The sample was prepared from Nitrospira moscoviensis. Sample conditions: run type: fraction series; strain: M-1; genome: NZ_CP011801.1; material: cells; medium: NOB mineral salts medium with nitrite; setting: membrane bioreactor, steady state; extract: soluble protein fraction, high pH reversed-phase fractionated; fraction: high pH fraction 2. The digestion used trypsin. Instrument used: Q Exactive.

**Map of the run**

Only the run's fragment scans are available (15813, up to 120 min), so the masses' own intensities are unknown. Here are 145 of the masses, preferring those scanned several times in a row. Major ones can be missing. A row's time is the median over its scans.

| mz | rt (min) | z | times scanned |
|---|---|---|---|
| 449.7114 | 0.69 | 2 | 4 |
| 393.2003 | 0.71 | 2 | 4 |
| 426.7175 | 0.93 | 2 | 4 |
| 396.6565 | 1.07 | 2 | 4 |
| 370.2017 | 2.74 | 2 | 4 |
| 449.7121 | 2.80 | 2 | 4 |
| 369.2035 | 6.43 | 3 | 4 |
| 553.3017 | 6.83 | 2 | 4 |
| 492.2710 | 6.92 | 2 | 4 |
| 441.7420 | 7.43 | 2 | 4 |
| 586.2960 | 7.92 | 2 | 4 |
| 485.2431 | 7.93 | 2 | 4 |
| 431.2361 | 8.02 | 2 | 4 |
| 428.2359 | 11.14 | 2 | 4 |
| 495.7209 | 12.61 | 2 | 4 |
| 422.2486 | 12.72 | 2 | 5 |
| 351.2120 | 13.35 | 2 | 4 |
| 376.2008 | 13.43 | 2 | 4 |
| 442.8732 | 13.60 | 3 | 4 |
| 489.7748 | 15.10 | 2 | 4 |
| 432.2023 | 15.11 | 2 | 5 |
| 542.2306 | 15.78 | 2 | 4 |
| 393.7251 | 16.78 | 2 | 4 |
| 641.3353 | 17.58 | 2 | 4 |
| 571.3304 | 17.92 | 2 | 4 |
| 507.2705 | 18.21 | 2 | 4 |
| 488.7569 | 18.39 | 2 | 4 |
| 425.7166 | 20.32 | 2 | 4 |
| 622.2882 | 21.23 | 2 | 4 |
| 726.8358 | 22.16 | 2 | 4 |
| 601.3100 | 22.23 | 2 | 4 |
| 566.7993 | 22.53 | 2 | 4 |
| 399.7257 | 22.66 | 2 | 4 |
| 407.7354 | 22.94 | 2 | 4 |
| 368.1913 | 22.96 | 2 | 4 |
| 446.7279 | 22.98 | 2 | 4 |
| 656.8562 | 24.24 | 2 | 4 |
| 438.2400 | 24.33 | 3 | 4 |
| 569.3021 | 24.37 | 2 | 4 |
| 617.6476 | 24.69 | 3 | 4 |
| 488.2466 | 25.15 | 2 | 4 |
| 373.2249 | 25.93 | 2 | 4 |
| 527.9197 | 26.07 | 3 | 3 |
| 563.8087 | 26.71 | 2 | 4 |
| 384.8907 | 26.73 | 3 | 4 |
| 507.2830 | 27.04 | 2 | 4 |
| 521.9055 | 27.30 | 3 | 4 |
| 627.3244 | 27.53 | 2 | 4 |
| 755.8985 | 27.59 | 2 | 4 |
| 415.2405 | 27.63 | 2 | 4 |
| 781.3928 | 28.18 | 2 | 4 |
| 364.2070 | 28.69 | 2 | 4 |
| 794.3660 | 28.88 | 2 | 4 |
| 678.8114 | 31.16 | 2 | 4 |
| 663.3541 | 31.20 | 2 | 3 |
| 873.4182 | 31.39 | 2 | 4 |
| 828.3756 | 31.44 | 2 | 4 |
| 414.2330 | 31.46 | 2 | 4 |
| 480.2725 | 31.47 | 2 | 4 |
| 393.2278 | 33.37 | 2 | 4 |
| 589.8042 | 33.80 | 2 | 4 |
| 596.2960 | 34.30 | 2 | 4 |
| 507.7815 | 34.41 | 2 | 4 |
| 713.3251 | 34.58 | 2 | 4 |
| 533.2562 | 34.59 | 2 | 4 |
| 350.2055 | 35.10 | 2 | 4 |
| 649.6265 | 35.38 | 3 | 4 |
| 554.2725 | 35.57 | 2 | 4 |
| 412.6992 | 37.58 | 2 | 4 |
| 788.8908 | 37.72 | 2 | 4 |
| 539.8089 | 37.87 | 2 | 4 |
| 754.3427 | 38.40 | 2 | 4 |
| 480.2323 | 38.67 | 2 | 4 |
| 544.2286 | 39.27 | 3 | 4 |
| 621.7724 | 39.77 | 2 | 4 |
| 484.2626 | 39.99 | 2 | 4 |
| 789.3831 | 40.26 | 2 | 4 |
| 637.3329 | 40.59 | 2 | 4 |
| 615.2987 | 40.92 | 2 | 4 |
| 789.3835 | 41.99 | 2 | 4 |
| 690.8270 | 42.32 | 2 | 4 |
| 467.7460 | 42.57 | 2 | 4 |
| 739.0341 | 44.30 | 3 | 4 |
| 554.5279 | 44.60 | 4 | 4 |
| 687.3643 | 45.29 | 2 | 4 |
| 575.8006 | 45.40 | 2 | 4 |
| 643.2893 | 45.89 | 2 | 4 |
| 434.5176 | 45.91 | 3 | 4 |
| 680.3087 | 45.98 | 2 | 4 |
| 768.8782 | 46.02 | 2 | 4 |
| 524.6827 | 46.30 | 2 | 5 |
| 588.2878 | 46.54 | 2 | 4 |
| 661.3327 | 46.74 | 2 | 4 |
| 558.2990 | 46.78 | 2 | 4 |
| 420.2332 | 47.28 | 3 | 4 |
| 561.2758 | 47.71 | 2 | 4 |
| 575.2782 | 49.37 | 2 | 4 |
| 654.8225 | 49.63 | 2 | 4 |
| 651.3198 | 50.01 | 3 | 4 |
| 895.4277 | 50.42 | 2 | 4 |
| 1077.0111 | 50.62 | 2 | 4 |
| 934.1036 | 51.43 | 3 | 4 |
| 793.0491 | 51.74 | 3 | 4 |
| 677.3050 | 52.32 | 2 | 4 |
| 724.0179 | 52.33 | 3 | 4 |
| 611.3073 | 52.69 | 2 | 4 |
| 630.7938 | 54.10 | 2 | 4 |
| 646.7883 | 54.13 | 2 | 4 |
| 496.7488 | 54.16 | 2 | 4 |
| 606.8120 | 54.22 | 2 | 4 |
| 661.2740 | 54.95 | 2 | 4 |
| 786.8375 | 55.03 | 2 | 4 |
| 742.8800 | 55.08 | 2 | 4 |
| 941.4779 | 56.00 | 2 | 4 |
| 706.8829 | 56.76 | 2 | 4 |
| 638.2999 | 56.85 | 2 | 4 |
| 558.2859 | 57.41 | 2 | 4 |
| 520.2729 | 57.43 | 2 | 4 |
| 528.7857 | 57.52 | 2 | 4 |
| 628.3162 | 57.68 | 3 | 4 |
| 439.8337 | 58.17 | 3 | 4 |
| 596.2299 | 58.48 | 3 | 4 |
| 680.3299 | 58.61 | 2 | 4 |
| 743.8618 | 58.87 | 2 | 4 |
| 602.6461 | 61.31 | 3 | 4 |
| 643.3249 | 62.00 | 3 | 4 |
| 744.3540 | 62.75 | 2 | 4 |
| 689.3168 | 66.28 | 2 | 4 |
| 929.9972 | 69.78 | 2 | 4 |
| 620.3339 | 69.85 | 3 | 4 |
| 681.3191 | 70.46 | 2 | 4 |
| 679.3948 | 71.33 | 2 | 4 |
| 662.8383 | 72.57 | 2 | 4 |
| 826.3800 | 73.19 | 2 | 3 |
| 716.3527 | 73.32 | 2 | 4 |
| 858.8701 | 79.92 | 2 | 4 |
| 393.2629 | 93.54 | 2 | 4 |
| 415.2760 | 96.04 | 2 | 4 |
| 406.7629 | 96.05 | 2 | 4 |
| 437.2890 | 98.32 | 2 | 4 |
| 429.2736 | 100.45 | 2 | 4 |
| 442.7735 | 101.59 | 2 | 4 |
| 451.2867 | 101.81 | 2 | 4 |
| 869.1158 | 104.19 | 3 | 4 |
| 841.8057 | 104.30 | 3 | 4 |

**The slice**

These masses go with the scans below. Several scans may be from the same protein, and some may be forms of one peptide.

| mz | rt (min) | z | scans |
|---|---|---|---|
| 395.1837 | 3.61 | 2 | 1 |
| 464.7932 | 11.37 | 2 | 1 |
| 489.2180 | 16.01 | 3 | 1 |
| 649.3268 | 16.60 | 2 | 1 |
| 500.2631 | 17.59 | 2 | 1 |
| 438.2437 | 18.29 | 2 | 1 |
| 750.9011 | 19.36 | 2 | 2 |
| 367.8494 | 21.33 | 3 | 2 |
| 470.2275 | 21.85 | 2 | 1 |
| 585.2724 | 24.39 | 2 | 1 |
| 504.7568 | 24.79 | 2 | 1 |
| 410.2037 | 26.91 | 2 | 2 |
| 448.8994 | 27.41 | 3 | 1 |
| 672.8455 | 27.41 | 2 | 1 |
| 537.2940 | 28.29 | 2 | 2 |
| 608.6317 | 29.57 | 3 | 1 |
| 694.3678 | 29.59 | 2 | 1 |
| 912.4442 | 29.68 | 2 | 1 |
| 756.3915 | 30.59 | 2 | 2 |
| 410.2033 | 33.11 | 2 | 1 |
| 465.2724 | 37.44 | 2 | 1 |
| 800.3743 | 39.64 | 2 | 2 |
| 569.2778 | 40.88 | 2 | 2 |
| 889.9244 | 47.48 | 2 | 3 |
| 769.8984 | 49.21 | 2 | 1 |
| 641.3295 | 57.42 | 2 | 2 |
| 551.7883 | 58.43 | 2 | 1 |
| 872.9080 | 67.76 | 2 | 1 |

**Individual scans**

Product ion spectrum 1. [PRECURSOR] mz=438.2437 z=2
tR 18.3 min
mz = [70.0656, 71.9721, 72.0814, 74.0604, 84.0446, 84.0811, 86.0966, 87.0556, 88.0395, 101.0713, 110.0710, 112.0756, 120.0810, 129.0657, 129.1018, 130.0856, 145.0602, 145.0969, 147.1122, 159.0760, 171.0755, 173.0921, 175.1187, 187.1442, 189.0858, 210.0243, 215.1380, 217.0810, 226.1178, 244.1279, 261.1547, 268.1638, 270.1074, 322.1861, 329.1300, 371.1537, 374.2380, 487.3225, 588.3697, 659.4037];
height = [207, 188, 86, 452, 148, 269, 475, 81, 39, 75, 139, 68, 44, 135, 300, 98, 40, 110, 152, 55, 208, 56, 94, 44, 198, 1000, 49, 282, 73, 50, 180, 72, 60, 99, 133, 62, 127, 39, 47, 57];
Peak assignments:
147.1122  y1
261.1547  y2
374.2380  y3
487.3225  y4
588.3697  y5
659.4037  y6
217.0810  b2
129.1018  y1-H2O
130.0856  y1-NH3
244.1279  y2-NH3
270.1074  b3-H2O
371.1537  b4-H2O
74.0604  a1
189.0858  a2
84.0811  imm. K-NH3
86.0966  imm. L/I
87.0556  imm. N
88.0395  imm. D
Best match: TDATILNK
Est. probability: 0.99
Runners-up: none close
Source protein: DUF3592 domain-containing protein (NITMOv2_1064, A0A0K2G981)

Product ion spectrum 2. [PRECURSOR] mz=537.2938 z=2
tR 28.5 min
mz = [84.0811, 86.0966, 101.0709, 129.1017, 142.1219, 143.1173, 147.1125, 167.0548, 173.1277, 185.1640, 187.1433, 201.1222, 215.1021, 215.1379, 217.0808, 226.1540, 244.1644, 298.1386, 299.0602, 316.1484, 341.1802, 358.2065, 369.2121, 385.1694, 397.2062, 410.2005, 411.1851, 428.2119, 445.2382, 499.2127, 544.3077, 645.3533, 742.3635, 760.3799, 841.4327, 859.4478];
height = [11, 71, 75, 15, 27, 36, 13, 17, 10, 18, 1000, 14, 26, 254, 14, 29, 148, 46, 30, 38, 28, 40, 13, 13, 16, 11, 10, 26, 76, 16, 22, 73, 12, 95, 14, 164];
Peak assignments:
147.1125  y1
244.1644  y2
358.2065  y3
445.2382  y4
544.3077  y5
645.3533  y6
760.3799  y7
859.4478  y8
215.1379  b2
129.1017  y1-H2O
226.1540  y2-H2O
341.1802  y3-NH3
428.2119  y4-NH3
742.3635  y7-H2O
841.4327  y8-H2O
187.1433  a2
173.1277  TV-CO internal
201.1222  TV internal
215.1021  VD internal
217.0808  DT internal
298.1386  VDT-H2O internal
316.1484  VDT internal
84.0811  imm. K-NH3
86.0966  imm. L/I
Best match: TIVDTVSNPK
Est. probability: 0.99
Runners-up: none close
Source protein: Transcription termination/antitermination protein NusA (nusA, A0A0K2GIS2)

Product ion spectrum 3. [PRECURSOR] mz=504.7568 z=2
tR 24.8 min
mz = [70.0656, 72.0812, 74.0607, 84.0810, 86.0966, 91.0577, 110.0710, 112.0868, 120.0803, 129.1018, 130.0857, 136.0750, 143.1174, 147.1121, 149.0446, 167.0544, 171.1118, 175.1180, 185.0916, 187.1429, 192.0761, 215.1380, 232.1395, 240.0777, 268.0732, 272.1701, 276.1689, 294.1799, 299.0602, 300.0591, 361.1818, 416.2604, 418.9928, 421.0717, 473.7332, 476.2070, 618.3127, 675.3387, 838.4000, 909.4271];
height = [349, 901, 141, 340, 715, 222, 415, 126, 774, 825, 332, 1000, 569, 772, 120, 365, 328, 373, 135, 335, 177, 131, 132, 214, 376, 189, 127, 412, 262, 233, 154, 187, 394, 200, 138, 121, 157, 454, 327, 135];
Peak assignments:
175.1180  y1
416.2604  y3
618.3127  y5
675.3387  y6
838.4000  y7
171.1118  b2
143.1174  a2
72.0812  imm. V
86.0966  imm. L/I
112.0868  imm. R-NH3
136.0750  imm. Y
Best match: VAYGSDLQR
Est. probability: 0.99
Runners-up: none close
Source protein: histidine kinase (NITMOv2_4036, A0A0K2GHJ7)

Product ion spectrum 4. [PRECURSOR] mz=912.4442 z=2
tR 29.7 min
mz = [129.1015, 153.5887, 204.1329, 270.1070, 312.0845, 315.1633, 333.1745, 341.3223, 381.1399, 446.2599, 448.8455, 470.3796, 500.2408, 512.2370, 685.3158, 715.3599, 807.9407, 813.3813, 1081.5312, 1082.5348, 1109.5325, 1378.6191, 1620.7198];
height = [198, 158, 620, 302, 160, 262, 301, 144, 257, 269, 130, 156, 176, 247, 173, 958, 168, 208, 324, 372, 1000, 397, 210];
Peak assignments:
204.1329  y2
333.1745  y3
446.2599  y4
715.3599  y7
500.2408  b4
685.3158  b6
813.3813  b8
1109.5325  b11
1378.6191  b14
1620.7198  b16
129.1015  y1-H2O
315.1633  y3-H2O
1081.5312  a11
270.1070  PGD internal
1082.5348  a11 isotope
Best match: LDRDGQAGPAQPGDLEGK
Est. probability: 0.90
Runners-up: none close
Source protein: Cytochrome c-type biogenesis protein H Ig-like domain-containing protein (NITMOv2_1744, A0A0K2GBB5)

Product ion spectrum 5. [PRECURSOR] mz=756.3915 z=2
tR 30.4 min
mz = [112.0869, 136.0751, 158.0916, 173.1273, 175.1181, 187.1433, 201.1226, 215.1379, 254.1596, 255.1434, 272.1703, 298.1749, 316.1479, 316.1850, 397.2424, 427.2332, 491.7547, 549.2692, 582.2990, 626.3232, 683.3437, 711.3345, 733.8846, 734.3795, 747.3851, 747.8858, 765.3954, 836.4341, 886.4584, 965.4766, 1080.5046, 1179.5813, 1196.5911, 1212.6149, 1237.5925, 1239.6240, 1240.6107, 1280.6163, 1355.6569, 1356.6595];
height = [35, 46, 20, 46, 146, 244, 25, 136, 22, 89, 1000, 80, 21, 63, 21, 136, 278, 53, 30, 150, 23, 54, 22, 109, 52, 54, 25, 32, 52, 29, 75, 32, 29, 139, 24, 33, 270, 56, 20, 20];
Peak assignments:
175.1181  y1
272.1703  y2
1355.6569  y12
1240.6107  b11
158.0916  y1-NH3
254.1596  y2-H2O
255.1434  y2-NH3
1212.6149  a11
747.3851  precursor-H2O++
747.8858  precursor-NH3++
112.0869  imm. R-NH3
136.0751  imm. Y
1356.6595  y12 isotope
Best match: RVGAPQSYFFSPR
Est. probability: 0.30
Runners-up: none close
Source protein: BioF2-like acetyltransferase domain-containing protein (NITMOv2_4376, A0A0K2GII2), if the peptide is right

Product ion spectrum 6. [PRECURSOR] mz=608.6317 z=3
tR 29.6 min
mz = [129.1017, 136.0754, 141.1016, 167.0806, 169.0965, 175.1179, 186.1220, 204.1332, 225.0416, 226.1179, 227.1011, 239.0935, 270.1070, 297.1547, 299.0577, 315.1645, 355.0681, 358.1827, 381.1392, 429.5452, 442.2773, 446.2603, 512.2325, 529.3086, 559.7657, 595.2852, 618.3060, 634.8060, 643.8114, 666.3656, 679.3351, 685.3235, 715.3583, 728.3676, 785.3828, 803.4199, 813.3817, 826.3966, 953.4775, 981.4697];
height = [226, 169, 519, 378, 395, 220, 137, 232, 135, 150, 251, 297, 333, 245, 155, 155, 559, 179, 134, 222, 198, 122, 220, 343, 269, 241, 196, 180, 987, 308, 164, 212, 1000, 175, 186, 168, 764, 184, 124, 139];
The same neutral mass as scan 4, in a different charge state and at about the same time. The peaks in common include scan 4's b6, b8, y2, y4 and y7.
Peak assignments:
204.1332  y2
446.2603  y4
618.3060  y6
715.3583  y7
358.1827  y7++
685.3235  b6
813.3817  b8
981.4697  b10
129.1017  y1-H2O
186.1220  y2-H2O
315.1645  y3-H2O
826.3966  y8-NH3
595.2852  b12-NH3++
785.3828  a8
953.4775  a10
226.1179  AGP internal
270.1070  PGD internal
297.1547  PAQ internal
512.2325  PGDLE internal
Best match: LDRDGQAGPAQPGDLEGK
Est. probability: 0.90
Runners-up: none close
Source protein: Cytochrome c-type biogenesis protein H Ig-like domain-containing protein (NITMOv2_1744, A0A0K2GBB5)

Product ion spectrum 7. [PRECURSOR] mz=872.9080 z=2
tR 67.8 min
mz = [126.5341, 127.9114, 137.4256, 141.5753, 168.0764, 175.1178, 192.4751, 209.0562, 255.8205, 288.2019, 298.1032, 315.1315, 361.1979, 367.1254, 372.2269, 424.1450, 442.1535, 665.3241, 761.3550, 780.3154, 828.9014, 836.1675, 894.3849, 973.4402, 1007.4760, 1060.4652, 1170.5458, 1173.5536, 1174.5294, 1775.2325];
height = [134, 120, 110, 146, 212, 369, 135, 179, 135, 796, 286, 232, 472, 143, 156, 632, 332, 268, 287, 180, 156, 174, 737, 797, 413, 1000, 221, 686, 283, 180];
Peak assignments:
175.1178  y1
361.1979  y2
761.3550  y6
973.4402  y8
1060.4652  y9
1173.5536  y10
315.1315  b3
168.0764  b2-H2O
298.1032  b3-NH3
442.1535  b5-NH3
Best match: QGESGLLSPDEAAEWR
Est. probability: 0.90
Runners-up: none close
Source protein: DUF3592 domain-containing protein (NITMOv2_1064, A0A0K2G981)

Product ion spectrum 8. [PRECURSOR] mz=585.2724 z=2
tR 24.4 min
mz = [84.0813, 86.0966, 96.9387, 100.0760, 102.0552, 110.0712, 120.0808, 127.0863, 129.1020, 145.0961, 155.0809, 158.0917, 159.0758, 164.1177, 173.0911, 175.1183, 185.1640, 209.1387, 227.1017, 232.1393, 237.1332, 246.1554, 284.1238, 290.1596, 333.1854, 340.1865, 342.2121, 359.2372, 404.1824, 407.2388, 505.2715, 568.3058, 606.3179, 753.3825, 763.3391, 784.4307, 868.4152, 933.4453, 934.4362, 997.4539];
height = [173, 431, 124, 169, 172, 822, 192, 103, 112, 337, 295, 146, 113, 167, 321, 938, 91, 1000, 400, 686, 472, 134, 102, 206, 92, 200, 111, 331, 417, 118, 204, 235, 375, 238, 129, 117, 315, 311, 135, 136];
Peak assignments:
175.1183  y1
246.1554  y2
333.1854  y3
505.2715  y5
606.3179  y6
753.3825  y7
868.4152  y8
997.4539  y9
173.0911  b2
158.0917  y1-NH3
155.0809  b2-H2O
284.1238  b3-H2O
145.0961  a2
102.0552  imm. E
120.0808  imm. F
Best match: ATEDFTTASAR
Est. probability: 0.99
Runners-up: none close
Source protein: Putative Zn-dependent peptidase, M16 family (NITMOv2_4177, A0A0K2GIW3)

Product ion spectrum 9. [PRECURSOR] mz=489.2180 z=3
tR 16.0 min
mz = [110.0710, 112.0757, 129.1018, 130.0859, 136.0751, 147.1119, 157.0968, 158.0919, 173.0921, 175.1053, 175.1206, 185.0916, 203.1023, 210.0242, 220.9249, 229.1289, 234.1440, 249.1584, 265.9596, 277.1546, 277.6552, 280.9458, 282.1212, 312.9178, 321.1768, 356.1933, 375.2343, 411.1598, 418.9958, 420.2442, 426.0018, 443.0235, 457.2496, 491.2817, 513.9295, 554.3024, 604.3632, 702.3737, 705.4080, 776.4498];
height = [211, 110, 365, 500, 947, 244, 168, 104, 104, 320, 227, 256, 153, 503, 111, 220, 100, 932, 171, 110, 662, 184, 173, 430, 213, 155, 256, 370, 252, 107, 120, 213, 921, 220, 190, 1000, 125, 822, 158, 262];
Peak assignments: no assignments
Best match: not identified
Seems to contain ions of: TTATIAVSSK, charge 2, m/z 489.77; its peaks: y1 147.1119, b2 203.1023, y2 234.1440, y3 321.1768, y4 420.2442, y5 491.2817, y6 604.3632, y8 776.4498

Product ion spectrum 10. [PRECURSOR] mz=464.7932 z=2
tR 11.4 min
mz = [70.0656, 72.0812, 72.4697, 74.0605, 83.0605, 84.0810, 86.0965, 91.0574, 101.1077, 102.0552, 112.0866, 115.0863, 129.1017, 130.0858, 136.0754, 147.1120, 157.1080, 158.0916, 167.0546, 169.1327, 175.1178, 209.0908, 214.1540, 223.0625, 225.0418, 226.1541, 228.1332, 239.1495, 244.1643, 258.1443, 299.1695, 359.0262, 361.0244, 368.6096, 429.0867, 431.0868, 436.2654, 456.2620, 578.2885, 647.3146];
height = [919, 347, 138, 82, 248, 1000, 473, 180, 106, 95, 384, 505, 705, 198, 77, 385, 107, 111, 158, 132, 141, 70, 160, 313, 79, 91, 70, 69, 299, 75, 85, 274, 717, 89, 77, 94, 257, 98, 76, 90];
Peak assignments:
147.1120  y1
129.1017  y1-H2O
130.0858  y1-NH3
258.1443  y2-H2O
101.1077  a1
72.0812  imm. V
84.0810  imm. K-NH3
86.0965  imm. L/I
102.0552  imm. E
Best match: KAVQLIEK
Est. probability: 0.60
Runners-up: none close
Source protein: Putative Zn-dependent peptidase, M16 family (NITMOv2_4177, A0A0K2GIW3), if the peptide is right

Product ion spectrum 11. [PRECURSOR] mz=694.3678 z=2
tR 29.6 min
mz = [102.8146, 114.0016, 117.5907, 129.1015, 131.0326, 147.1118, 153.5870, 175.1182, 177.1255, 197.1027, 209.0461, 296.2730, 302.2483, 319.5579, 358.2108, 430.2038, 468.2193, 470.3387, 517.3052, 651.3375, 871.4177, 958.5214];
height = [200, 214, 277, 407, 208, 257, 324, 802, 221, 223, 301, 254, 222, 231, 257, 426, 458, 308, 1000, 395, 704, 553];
Peak assignments:
175.1182  y1
517.3052  y4
958.5214  y9
430.2038  b4
871.4177  b9
197.1027  b2-NH3
Best match: GRTDAAALDQTIR
Est. probability: 0.90
Runners-up: none close
Source protein: Response regulatory domain-containing protein (NITMOv2_2694, A0A0K2GDS0)

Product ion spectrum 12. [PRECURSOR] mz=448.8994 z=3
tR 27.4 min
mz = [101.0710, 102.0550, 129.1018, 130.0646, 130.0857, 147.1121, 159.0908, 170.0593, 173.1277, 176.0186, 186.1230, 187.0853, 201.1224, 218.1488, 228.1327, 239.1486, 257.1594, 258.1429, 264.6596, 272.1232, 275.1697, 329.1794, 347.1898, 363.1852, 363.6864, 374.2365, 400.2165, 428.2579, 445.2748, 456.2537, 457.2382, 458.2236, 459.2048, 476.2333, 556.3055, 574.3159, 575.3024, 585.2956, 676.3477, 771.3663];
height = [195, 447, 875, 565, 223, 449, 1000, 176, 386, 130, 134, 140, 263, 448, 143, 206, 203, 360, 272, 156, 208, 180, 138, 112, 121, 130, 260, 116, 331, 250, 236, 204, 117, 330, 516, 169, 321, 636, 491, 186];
Peak assignments:
147.1121  y1
275.1697  y2
374.2365  y3
445.2748  y4
574.3159  y5
456.2537  b4
585.2956  b5
771.3663  b6
129.1018  y1-H2O
130.0857  y1-NH3
257.1594  y2-H2O
258.1429  y2-NH3
556.3055  y5-H2O
239.1486  b2-NH3
428.2579  a4
228.1327  VQ internal
101.0710  imm. Q
102.0550  imm. E
159.0908  imm. W
Best match: VREAEWEAVQK
Est. probability: 0.99
Runners-up: none close
Source protein: Transcription termination/antitermination protein NusA (nusA, A0A0K2GIS2)

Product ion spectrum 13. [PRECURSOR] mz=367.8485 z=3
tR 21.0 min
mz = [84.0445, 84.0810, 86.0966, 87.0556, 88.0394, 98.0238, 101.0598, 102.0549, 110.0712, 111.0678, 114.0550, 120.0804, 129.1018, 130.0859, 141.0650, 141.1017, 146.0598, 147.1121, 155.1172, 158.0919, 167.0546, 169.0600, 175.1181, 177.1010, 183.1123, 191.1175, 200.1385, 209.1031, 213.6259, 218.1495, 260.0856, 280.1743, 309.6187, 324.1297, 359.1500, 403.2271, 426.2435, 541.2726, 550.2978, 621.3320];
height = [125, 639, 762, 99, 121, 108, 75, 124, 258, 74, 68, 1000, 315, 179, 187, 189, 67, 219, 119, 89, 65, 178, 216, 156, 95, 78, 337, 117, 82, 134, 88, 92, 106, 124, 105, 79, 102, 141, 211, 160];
Peak assignments:
147.1121  y1
218.1495  y2
426.2435  y4
213.6259  y4++
541.2726  y5
129.1018  y1-H2O
130.0859  y1-NH3
87.0556  a1
200.1385  a2
209.1031  AH internal
324.1297  DAH internal
84.0445  imm. E-H2O
84.0810  imm. K-NH3
86.0966  imm. L/I
88.0394  imm. D
102.0549  imm. E
110.0712  imm. H
120.0804  imm. F
Best match: NIEGFDAHAK
Est. probability: 0.65
Runners-up: none close
Source protein: Histidinol dehydrogenase (hisD, A0A0K2G8J1), if the peptide is right

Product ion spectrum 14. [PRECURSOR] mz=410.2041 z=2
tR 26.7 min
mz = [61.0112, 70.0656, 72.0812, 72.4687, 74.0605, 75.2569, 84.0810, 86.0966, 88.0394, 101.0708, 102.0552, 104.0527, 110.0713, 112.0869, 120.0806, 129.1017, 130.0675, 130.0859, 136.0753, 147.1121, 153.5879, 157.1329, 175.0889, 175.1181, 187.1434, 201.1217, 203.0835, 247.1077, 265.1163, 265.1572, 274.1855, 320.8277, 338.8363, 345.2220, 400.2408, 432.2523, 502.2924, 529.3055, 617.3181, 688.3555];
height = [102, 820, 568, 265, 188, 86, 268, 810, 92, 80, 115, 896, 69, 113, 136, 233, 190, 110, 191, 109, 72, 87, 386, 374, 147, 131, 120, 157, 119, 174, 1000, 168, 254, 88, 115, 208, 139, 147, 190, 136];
Peak assignments:
175.1181  y1
274.1855  y2
502.2924  y4
617.3181  y5
688.3555  y6
203.0835  b2
175.0889  a2
72.0812  imm. V
86.0966  imm. L/I
88.0394  imm. D
104.0527  imm. M
112.0869  imm. R-NH3
Best match: MADLDVR
Est. probability: 0.99
Runners-up: none close
Source protein: TRAM domain-containing protein (NITMOv2_3471, A0A0K2GFY0)

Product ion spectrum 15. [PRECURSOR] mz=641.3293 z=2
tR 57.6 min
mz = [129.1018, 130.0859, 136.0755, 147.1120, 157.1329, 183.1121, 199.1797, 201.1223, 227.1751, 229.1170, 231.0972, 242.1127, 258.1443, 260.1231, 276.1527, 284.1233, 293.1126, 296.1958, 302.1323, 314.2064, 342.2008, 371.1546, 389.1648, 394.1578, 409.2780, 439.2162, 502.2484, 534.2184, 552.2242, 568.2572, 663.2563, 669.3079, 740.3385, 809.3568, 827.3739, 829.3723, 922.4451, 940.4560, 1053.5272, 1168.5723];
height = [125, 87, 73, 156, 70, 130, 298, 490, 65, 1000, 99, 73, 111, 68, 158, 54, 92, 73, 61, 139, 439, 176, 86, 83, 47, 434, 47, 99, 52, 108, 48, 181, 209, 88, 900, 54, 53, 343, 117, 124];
Peak assignments:
147.1120  y1
276.1527  y2
439.2162  y3
568.2572  y4
669.3079  y5
740.3385  y6
827.3739  y7
940.4560  y8
1168.5723  y10
229.1170  b2
342.2008  b3
129.1018  y1-H2O
130.0859  y1-NH3
258.1443  y2-H2O
809.3568  y7-H2O
922.4451  y8-H2O
201.1223  a2
314.2064  a3
199.1797  II-CO internal
227.1751  II internal
231.0972  TE internal
242.1127  SAT-H2O internal
260.1231  SAT internal
284.1233  ATE-H2O internal
293.1126  EY internal
302.1323  ATE internal
389.1648  SATE internal
394.1578  TEY internal
136.0755  imm. Y
Best match: IDIISATEYEK
Est. probability: 0.99
Runners-up: none close
Source protein: Transcription termination/antitermination protein NusA (nusA, A0A0K2GIS2)

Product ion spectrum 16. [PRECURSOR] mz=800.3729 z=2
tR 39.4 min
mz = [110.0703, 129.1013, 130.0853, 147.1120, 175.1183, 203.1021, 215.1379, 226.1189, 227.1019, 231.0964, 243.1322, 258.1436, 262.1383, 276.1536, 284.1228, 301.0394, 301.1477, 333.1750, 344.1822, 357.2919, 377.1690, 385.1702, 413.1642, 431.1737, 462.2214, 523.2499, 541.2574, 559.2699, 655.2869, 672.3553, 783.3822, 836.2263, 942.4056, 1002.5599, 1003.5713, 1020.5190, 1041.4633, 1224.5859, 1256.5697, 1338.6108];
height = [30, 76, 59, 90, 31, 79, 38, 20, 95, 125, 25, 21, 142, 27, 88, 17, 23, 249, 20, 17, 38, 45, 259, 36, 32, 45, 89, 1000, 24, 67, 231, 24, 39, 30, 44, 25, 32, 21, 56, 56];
Peak assignments: no assignments
Best match: not identified

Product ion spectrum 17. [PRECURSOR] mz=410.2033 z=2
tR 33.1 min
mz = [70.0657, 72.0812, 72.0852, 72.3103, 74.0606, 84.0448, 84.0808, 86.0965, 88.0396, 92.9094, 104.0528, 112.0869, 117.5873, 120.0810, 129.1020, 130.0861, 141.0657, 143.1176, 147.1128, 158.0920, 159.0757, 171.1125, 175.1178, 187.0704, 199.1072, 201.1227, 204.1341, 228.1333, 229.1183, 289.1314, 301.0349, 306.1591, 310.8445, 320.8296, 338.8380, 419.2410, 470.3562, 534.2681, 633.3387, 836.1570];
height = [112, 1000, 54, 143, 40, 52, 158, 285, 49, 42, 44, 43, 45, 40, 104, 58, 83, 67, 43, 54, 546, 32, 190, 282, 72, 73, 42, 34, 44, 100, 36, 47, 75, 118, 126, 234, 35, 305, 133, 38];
Peak assignments:
175.1178  y1
306.1591  y2
419.2410  y3
534.2681  y4
633.3387  y5
187.0704  b2
158.0920  y1-NH3
289.1314  y2-NH3
88.0396  a1
159.0757  a2
143.1176  AV-CO internal
171.1125  AV internal
201.1227  DI-CO internal
229.1183  DI internal
72.0812  imm. V
86.0965  imm. L/I
104.0528  imm. M
112.0869  imm. R-NH3
Best match: DAVDIMR
Est. probability: 0.99
Runners-up: none close
Source protein: Sigma-54 dependent DNA-binding response regulator (NITMOv2_0987, A0A0K2G992)

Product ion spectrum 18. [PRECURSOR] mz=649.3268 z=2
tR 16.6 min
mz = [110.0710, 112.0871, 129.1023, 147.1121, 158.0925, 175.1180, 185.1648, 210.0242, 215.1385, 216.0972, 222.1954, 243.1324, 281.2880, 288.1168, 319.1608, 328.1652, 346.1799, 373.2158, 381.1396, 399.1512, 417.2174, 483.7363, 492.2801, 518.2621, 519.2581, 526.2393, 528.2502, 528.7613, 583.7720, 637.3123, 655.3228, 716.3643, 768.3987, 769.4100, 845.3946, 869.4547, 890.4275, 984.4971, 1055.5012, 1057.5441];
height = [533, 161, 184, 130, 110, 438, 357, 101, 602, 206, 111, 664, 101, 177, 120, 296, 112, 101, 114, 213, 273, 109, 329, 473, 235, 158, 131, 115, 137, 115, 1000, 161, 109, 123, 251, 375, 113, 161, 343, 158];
Peak assignments:
175.1180  y1
346.1799  y3
417.2174  y4
518.2621  y5
655.3228  y6
328.1652  y6++
768.3987  y7
869.4547  y8
243.1324  b2
158.0925  y1-NH3
637.3123  y6-H2O
319.1608  y6-H2O++
483.7363  y9-H2O++
519.2581  y10-H2O++
583.7720  y11-H2O++
215.1385  a2
288.1168  ADT internal
110.0710  imm. H
112.0871  imm. R-NH3
Best match: IEADTIHTAGNR
Est. probability: 0.99
Runners-up: none close
Source protein: Putative Steroid Delta-isomerase (NITMOv2_2424, A0A0K2GE06)

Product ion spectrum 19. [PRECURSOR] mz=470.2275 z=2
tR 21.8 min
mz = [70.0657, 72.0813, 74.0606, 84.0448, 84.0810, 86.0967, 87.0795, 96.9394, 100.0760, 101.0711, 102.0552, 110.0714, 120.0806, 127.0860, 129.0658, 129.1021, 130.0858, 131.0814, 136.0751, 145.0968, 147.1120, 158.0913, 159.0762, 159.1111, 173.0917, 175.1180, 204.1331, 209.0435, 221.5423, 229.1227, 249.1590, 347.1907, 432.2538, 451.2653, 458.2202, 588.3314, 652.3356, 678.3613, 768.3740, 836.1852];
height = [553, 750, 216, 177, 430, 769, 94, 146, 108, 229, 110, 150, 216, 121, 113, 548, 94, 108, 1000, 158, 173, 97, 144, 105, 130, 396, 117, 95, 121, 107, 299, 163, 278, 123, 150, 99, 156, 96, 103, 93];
Peak assignments:
175.1180  y1
432.2538  y4
652.3356  y6
173.0917  b2
158.0913  y1-NH3
145.0968  a2
74.0606  imm. T
86.0967  imm. L/I
136.0751  imm. Y
Best match: ATDGYGLSR
Est. probability: 0.60
Runners-up: none close
Source protein: Helicase ATP-binding domain-containing protein (NITMOv2_2271, A0A0K2GDJ3), if the peptide is right

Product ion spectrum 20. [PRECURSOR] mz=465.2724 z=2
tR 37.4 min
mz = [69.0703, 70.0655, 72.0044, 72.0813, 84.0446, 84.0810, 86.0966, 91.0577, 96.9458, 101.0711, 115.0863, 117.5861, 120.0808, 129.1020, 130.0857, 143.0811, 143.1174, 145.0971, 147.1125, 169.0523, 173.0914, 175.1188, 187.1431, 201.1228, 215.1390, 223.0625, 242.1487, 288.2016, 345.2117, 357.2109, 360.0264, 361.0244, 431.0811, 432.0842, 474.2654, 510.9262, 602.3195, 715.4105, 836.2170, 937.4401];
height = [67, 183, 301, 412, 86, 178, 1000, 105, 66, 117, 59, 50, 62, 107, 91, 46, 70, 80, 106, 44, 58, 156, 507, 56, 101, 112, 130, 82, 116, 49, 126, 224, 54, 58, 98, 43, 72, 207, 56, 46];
Peak assignments:
175.1188  y1
474.2654  y4
602.3195  y5
715.4105  y6
215.1390  b2
187.1431  a2
242.1487  LQ internal
72.0813  imm. V
84.0446  imm. E-H2O
86.0966  imm. L/I
101.0711  imm. Q
Best match: TILQAVER
Est. probability: 0.95
Runners-up: none close
Source protein: Histidinol dehydrogenase (hisD, A0A0K2G8J1)

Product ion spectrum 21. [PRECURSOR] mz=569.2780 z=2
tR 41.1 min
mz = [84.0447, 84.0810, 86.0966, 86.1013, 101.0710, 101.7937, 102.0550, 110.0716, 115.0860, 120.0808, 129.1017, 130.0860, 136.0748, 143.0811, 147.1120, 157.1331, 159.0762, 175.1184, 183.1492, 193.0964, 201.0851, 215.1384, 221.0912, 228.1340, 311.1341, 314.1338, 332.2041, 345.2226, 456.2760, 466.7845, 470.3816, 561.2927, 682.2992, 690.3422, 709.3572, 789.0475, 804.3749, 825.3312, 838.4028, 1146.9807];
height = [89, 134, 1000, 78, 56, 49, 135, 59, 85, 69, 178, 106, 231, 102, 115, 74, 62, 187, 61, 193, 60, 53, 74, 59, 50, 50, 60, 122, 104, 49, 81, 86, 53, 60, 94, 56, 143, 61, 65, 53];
Peak assignments:
175.1184  y1
345.2226  y3
561.2927  y5
690.3422  y6
804.3749  y7
221.0912  b2
193.0964  a2
228.1340  IN internal
84.0447  imm. E-H2O
86.0966  imm. L/I
102.0550  imm. E
136.0748  imm. Y
Best match: GYINETDLGR
Est. probability: 0.99
Runners-up: none close
Source protein: Uncharacterized protein (NITMOv2_3852, A0A0K2GH24)

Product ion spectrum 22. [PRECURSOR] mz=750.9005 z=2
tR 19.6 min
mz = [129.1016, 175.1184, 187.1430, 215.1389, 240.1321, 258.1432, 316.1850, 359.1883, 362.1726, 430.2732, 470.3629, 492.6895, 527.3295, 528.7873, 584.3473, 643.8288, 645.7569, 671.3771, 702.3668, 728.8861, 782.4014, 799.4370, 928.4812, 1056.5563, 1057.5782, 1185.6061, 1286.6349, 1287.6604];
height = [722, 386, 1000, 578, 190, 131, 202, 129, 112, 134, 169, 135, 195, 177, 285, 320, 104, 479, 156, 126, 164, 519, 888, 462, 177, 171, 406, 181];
Peak assignments:
175.1184  y1
430.2732  y4
527.3295  y5
584.3473  y6
671.3771  y7
799.4370  y8
928.4812  y9
1056.5563  y10
528.7873  y10++
1185.6061  y11
643.8288  y12++
215.1389  b2
316.1850  b3
702.3668  b6
782.4014  y8-NH3
187.1430  a2
240.1321  EK-H2O internal
258.1432  EK internal
359.1883  TEK internal
Best match: TITEKEQSGPGVVR
Est. probability: 0.99
Runners-up: none close
Source protein: 2-dehydropantoate 2-reductase (NITMOv2_2466, A0A0K2GDD7)

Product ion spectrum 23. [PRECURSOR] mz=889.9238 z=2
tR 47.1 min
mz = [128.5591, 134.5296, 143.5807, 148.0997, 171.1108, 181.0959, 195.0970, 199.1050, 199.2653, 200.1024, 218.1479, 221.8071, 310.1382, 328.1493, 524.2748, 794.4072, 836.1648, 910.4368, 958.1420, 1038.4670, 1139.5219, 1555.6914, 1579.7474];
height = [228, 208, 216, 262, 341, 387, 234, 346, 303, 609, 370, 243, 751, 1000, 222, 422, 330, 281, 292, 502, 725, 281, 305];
Peak assignments:
218.1479  y2
794.4072  y8
1038.4670  y10
1139.5219  y11
1579.7474  y15
200.1024  b2
310.1382  PTE-H2O internal
328.1493  PTE internal
Best match: AQPTEITEN[Deamidated]SSSMAIAK
Est. probability: 0.90
Runners-up: none close
Source protein: Methyltransferase type 11 domain-containing protein (NITMOv2_3505, A0A0K2GH13)

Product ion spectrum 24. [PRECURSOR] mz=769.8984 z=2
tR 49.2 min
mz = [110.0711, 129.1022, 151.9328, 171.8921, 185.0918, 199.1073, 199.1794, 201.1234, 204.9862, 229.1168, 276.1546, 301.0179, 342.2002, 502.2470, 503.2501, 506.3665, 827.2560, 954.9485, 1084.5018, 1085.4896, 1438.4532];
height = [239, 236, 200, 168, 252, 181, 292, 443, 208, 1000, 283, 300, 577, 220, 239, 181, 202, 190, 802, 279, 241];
Compared with scan 15, the neutral mass is about 257.14 Da heavier. Shared peaks include scan 15's b2, b3 and y2. Shifted by that mass: that scan's y7 to 1084.5018 (y9 here).
Peak assignments:
276.1546  y2
1084.5018  y9
229.1168  b2
342.2002  b3
129.1022  y1-H2O
201.1234  a2
Best match: IDIISATEYEKEK
Est. probability: 0.90
Runners-up: none close
Source protein: Transcription termination/antitermination protein NusA (nusA, A0A0K2GIS2)

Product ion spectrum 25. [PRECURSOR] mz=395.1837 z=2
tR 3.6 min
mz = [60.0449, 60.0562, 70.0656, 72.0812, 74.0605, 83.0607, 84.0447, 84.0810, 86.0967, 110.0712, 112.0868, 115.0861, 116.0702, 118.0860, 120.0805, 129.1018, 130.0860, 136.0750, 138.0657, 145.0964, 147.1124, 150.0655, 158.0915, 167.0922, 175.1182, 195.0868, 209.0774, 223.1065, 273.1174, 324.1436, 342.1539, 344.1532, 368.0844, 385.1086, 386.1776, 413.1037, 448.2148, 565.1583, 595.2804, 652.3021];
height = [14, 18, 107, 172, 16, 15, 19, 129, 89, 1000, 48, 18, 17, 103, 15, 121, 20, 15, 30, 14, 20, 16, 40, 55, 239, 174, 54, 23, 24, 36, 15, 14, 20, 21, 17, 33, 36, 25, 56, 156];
Peak assignments:
175.1182  y1
448.2148  y4
595.2804  y5
652.3021  y6
195.0868  b2
342.1539  b3
158.0915  y1-NH3
273.1174  y2-NH3
344.1532  y3-NH3
324.1436  b3-H2O
167.0922  a2
386.1776  precursor-H2O++
60.0449  imm. S
110.0712  imm. H
112.0868  imm. R-NH3
120.0805  imm. F
Best match: HGFSADR
Est. probability: 0.99
Runners-up: none close
Source protein: Acyl-[acyl-carrier-protein]--UDP-N-acetylglucosamine O-acyltransferase (lpxA, A0A0K2GG54)

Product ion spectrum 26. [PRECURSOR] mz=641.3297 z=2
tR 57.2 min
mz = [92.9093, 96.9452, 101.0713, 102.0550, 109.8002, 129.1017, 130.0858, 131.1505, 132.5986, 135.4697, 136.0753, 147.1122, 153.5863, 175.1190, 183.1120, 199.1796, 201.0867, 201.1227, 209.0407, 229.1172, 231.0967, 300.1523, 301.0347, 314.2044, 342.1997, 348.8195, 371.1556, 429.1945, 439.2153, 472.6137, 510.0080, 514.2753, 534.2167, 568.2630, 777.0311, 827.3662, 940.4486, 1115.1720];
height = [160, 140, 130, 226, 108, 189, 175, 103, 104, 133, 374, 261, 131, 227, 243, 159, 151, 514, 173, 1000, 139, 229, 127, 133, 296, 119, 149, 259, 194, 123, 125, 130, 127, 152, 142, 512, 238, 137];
Same precursor as scan 15 and at about the same time. Shared peaks include that scan's b2, b3, y1, y3, y4, y7 and y8.
Peak assignments:
147.1122  y1
439.2153  y3
568.2630  y4
827.3662  y7
940.4486  y8
229.1172  b2
342.1997  b3
129.1017  y1-H2O
130.0858  y1-NH3
201.1227  a2
314.2044  a3
231.0967  TE internal
102.0550  imm. E
136.0753  imm. Y
Best match: IDIISATEYEK
Est. probability: 0.99
Runners-up: none close
Source protein: Transcription termination/antitermination protein NusA (nusA, A0A0K2GIS2)

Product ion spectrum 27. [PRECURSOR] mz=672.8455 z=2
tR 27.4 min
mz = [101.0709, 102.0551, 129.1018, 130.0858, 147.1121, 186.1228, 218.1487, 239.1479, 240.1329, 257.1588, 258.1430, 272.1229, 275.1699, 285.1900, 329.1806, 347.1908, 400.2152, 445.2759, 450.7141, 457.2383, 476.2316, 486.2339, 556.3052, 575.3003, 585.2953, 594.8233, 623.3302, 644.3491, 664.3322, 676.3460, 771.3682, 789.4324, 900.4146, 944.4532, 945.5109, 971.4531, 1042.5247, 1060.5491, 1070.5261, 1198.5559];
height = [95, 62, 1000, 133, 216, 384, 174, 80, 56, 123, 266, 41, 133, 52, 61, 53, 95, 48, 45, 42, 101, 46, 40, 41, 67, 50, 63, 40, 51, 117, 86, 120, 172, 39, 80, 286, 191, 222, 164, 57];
Same neutral mass as scan 12, at another charge and at about the same time. Recurring here: scan 12's b5, b6, y1, y2 and y4.
Peak assignments:
147.1121  y1
275.1699  y2
445.2759  y4
585.2953  b5
771.3682  b6
900.4146  b7
450.7141  b7++
971.4531  b8
486.2339  b8++
1070.5261  b9
129.1018  y1-H2O
130.0858  y1-NH3
257.1588  y2-H2O
258.1430  y2-NH3
556.3052  y5-H2O
239.1479  b2-NH3
1042.5247  a9
664.3322  precursor-NH3++
101.0709  imm. Q
102.0551  imm. E
Best match: VREAEWEAVQK
Est. probability: 0.99
Runners-up: none close
Source protein: Transcription termination/antitermination protein NusA (nusA, A0A0K2GIS2)

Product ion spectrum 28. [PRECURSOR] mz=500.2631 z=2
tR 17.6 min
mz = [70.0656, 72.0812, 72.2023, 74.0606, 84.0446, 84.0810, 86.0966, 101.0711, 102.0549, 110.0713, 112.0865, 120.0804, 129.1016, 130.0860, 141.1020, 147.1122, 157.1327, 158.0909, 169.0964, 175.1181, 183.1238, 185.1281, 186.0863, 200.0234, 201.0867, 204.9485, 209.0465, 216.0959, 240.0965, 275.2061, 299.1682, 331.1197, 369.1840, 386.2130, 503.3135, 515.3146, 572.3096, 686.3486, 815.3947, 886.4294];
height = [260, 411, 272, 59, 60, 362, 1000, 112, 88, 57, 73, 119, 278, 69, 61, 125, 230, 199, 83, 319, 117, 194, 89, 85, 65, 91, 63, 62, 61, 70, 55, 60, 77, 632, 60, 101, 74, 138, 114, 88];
Peak assignments:
175.1181  y1
386.2130  y4
572.3096  y6
686.3486  y7
815.3947  y8
886.4294  y9
185.1281  b2
158.0909  y1-NH3
369.1840  y4-NH3
157.1327  a2
201.0867  AE internal
331.1197  ENS internal
70.0656  imm. P
72.0812  imm. V
84.0446  imm. E-H2O
86.0966  imm. L/I
102.0549  imm. E
112.0865  imm. R-NH3
Best match: IAENSVPGGR
Est. probability: 0.99
Runners-up: none close
Source protein: Putative Propeptide PepSY amd peptidase M4 (NITMOv2_1348, A0A0K2G9X8)

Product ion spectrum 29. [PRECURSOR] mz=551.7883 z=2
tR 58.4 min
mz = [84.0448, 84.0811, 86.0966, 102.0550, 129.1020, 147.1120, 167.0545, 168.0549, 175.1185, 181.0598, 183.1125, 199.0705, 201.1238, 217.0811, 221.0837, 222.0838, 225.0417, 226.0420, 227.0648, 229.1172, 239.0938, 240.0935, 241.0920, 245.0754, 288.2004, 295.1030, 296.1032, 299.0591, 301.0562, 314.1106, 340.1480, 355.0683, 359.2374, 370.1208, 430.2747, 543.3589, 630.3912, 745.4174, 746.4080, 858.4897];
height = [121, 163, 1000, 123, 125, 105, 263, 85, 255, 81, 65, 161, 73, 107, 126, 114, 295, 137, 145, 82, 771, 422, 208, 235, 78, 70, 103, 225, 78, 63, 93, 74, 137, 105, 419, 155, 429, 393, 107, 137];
Peak assignments:
175.1185  y1
288.2004  y2
359.2374  y3
430.2747  y4
543.3589  y5
630.3912  y6
745.4174  y7
858.4897  y8
245.0754  b2
227.0648  b2-H2O
340.1480  b3-H2O
102.0550  a1
217.0811  a2
183.1125  SL-H2O internal
201.1238  SL internal
229.1172  DL internal
84.0448  imm. E-H2O
86.0966  imm. L/I
Best match: EDLDSLAAIR
Est. probability: 0.99
Runners-up: none close
Source protein: Dipeptide epimerase (NITMOv2_1001, A0A0K2G907)

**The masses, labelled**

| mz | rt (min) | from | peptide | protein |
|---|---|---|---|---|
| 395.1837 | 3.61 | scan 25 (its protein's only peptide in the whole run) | HGFSADR | lpxA (rests on one peptide) |
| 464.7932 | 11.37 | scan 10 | KAVQLIEK (uncertain) | Putative Zn-dependent peptidase, M16 family (A0A0K2GIW3), if the peptide is right |
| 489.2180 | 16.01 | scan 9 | not assigned | - |
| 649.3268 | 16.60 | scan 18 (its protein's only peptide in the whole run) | IEADTIHTAGNR | Putative Steroid Delta-isomerase (A0A0K2GE06) (rests on one peptide) |
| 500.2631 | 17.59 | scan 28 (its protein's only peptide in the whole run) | IAENSVPGGR | Putative Propeptide PepSY amd peptidase M4 (A0A0K2G9X8) (rests on one peptide) |
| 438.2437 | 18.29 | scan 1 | TDATILNK | DUF3592 domain-containing protein (A0A0K2G981) |
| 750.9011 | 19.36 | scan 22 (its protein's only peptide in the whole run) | TITEKEQSGPGVVR | 2-dehydropantoate 2-reductase (A0A0K2GDD7) (rests on one peptide) |
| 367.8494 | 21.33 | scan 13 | NIEGFDAHAK (uncertain) | hisD, if the peptide is right |
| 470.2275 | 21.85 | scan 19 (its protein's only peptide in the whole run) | ATDGYGLSR (uncertain) | Helicase ATP-binding domain-containing protein (A0A0K2GDJ3), if the peptide is right (rests on one peptide) |
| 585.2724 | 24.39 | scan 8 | ATEDFTTASAR | Putative Zn-dependent peptidase, M16 family (A0A0K2GIW3) |
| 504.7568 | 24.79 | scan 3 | VAYGSDLQR | histidine kinase (A0A0K2GHJ7) |
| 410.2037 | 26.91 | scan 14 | MADLDVR | TRAM domain-containing protein (A0A0K2GFY0) |
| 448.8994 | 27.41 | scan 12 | VREAEWEAVQK | nusA |
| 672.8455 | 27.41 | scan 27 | VREAEWEAVQK | nusA |
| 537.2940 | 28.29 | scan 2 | TIVDTVSNPK | nusA |
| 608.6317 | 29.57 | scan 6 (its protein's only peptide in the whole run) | LDRDGQAGPAQPGDLEGK | Cytochrome c-type biogenesis protein H Ig-like domain-containing protein (A0A0K2GBB5) (rests on one peptide) |
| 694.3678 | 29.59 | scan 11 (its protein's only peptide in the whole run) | GRTDAAALDQTIR | Response regulatory domain-containing protein (A0A0K2GDS0) (rests on one peptide) |
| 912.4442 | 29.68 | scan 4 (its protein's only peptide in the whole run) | LDRDGQAGPAQPGDLEGK | Cytochrome c-type biogenesis protein H Ig-like domain-containing protein (A0A0K2GBB5) (rests on one peptide) |
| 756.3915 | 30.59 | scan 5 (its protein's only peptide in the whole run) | RVGAPQSYFFSPR (only a guess) | BioF2-like acetyltransferase domain-containing protein (A0A0K2GII2), if the peptide is right (rests on one peptide) |
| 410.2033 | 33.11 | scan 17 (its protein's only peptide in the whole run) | DAVDIMR | Sigma-54 dependent DNA-binding response regulator (A0A0K2G992) (rests on one peptide) |
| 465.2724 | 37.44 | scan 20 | TILQAVER | hisD |
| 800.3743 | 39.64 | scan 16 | not assigned | - |
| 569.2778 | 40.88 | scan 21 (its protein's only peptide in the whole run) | GYINETDLGR | Uncharacterized protein (A0A0K2GH24) (rests on one peptide) |
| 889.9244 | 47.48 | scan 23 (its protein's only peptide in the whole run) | AQPTEITEN[Deamidated]SSSMAIAK | Methyltransferase type 11 domain-containing protein (A0A0K2GH13) (rests on one peptide) |
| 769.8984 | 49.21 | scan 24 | IDIISATEYEKEK | nusA |
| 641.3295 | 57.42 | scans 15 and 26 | IDIISATEYEK | nusA |
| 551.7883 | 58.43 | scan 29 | EDLDSLAAIR | Dipeptide epimerase (A0A0K2G907) |
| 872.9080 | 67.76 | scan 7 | QGESGLLSPDEAAEWR | DUF3592 domain-containing protein (A0A0K2G981) |

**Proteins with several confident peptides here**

- Scans 1 and 7: 2 peptides of DUF3592 domain-containing protein (NITMOv2_1064, A0A0K2G981). These scans cover residues 50-57 and 202-217 of its 242 residues.
- Scans 2, 12, 15, 24, 26 and 27: 4 peptides of Transcription termination/antitermination protein NusA (nusA, A0A0K2GIS2). These scans cover residues 63-72, 118-128 and 335-347 of its 389 residues.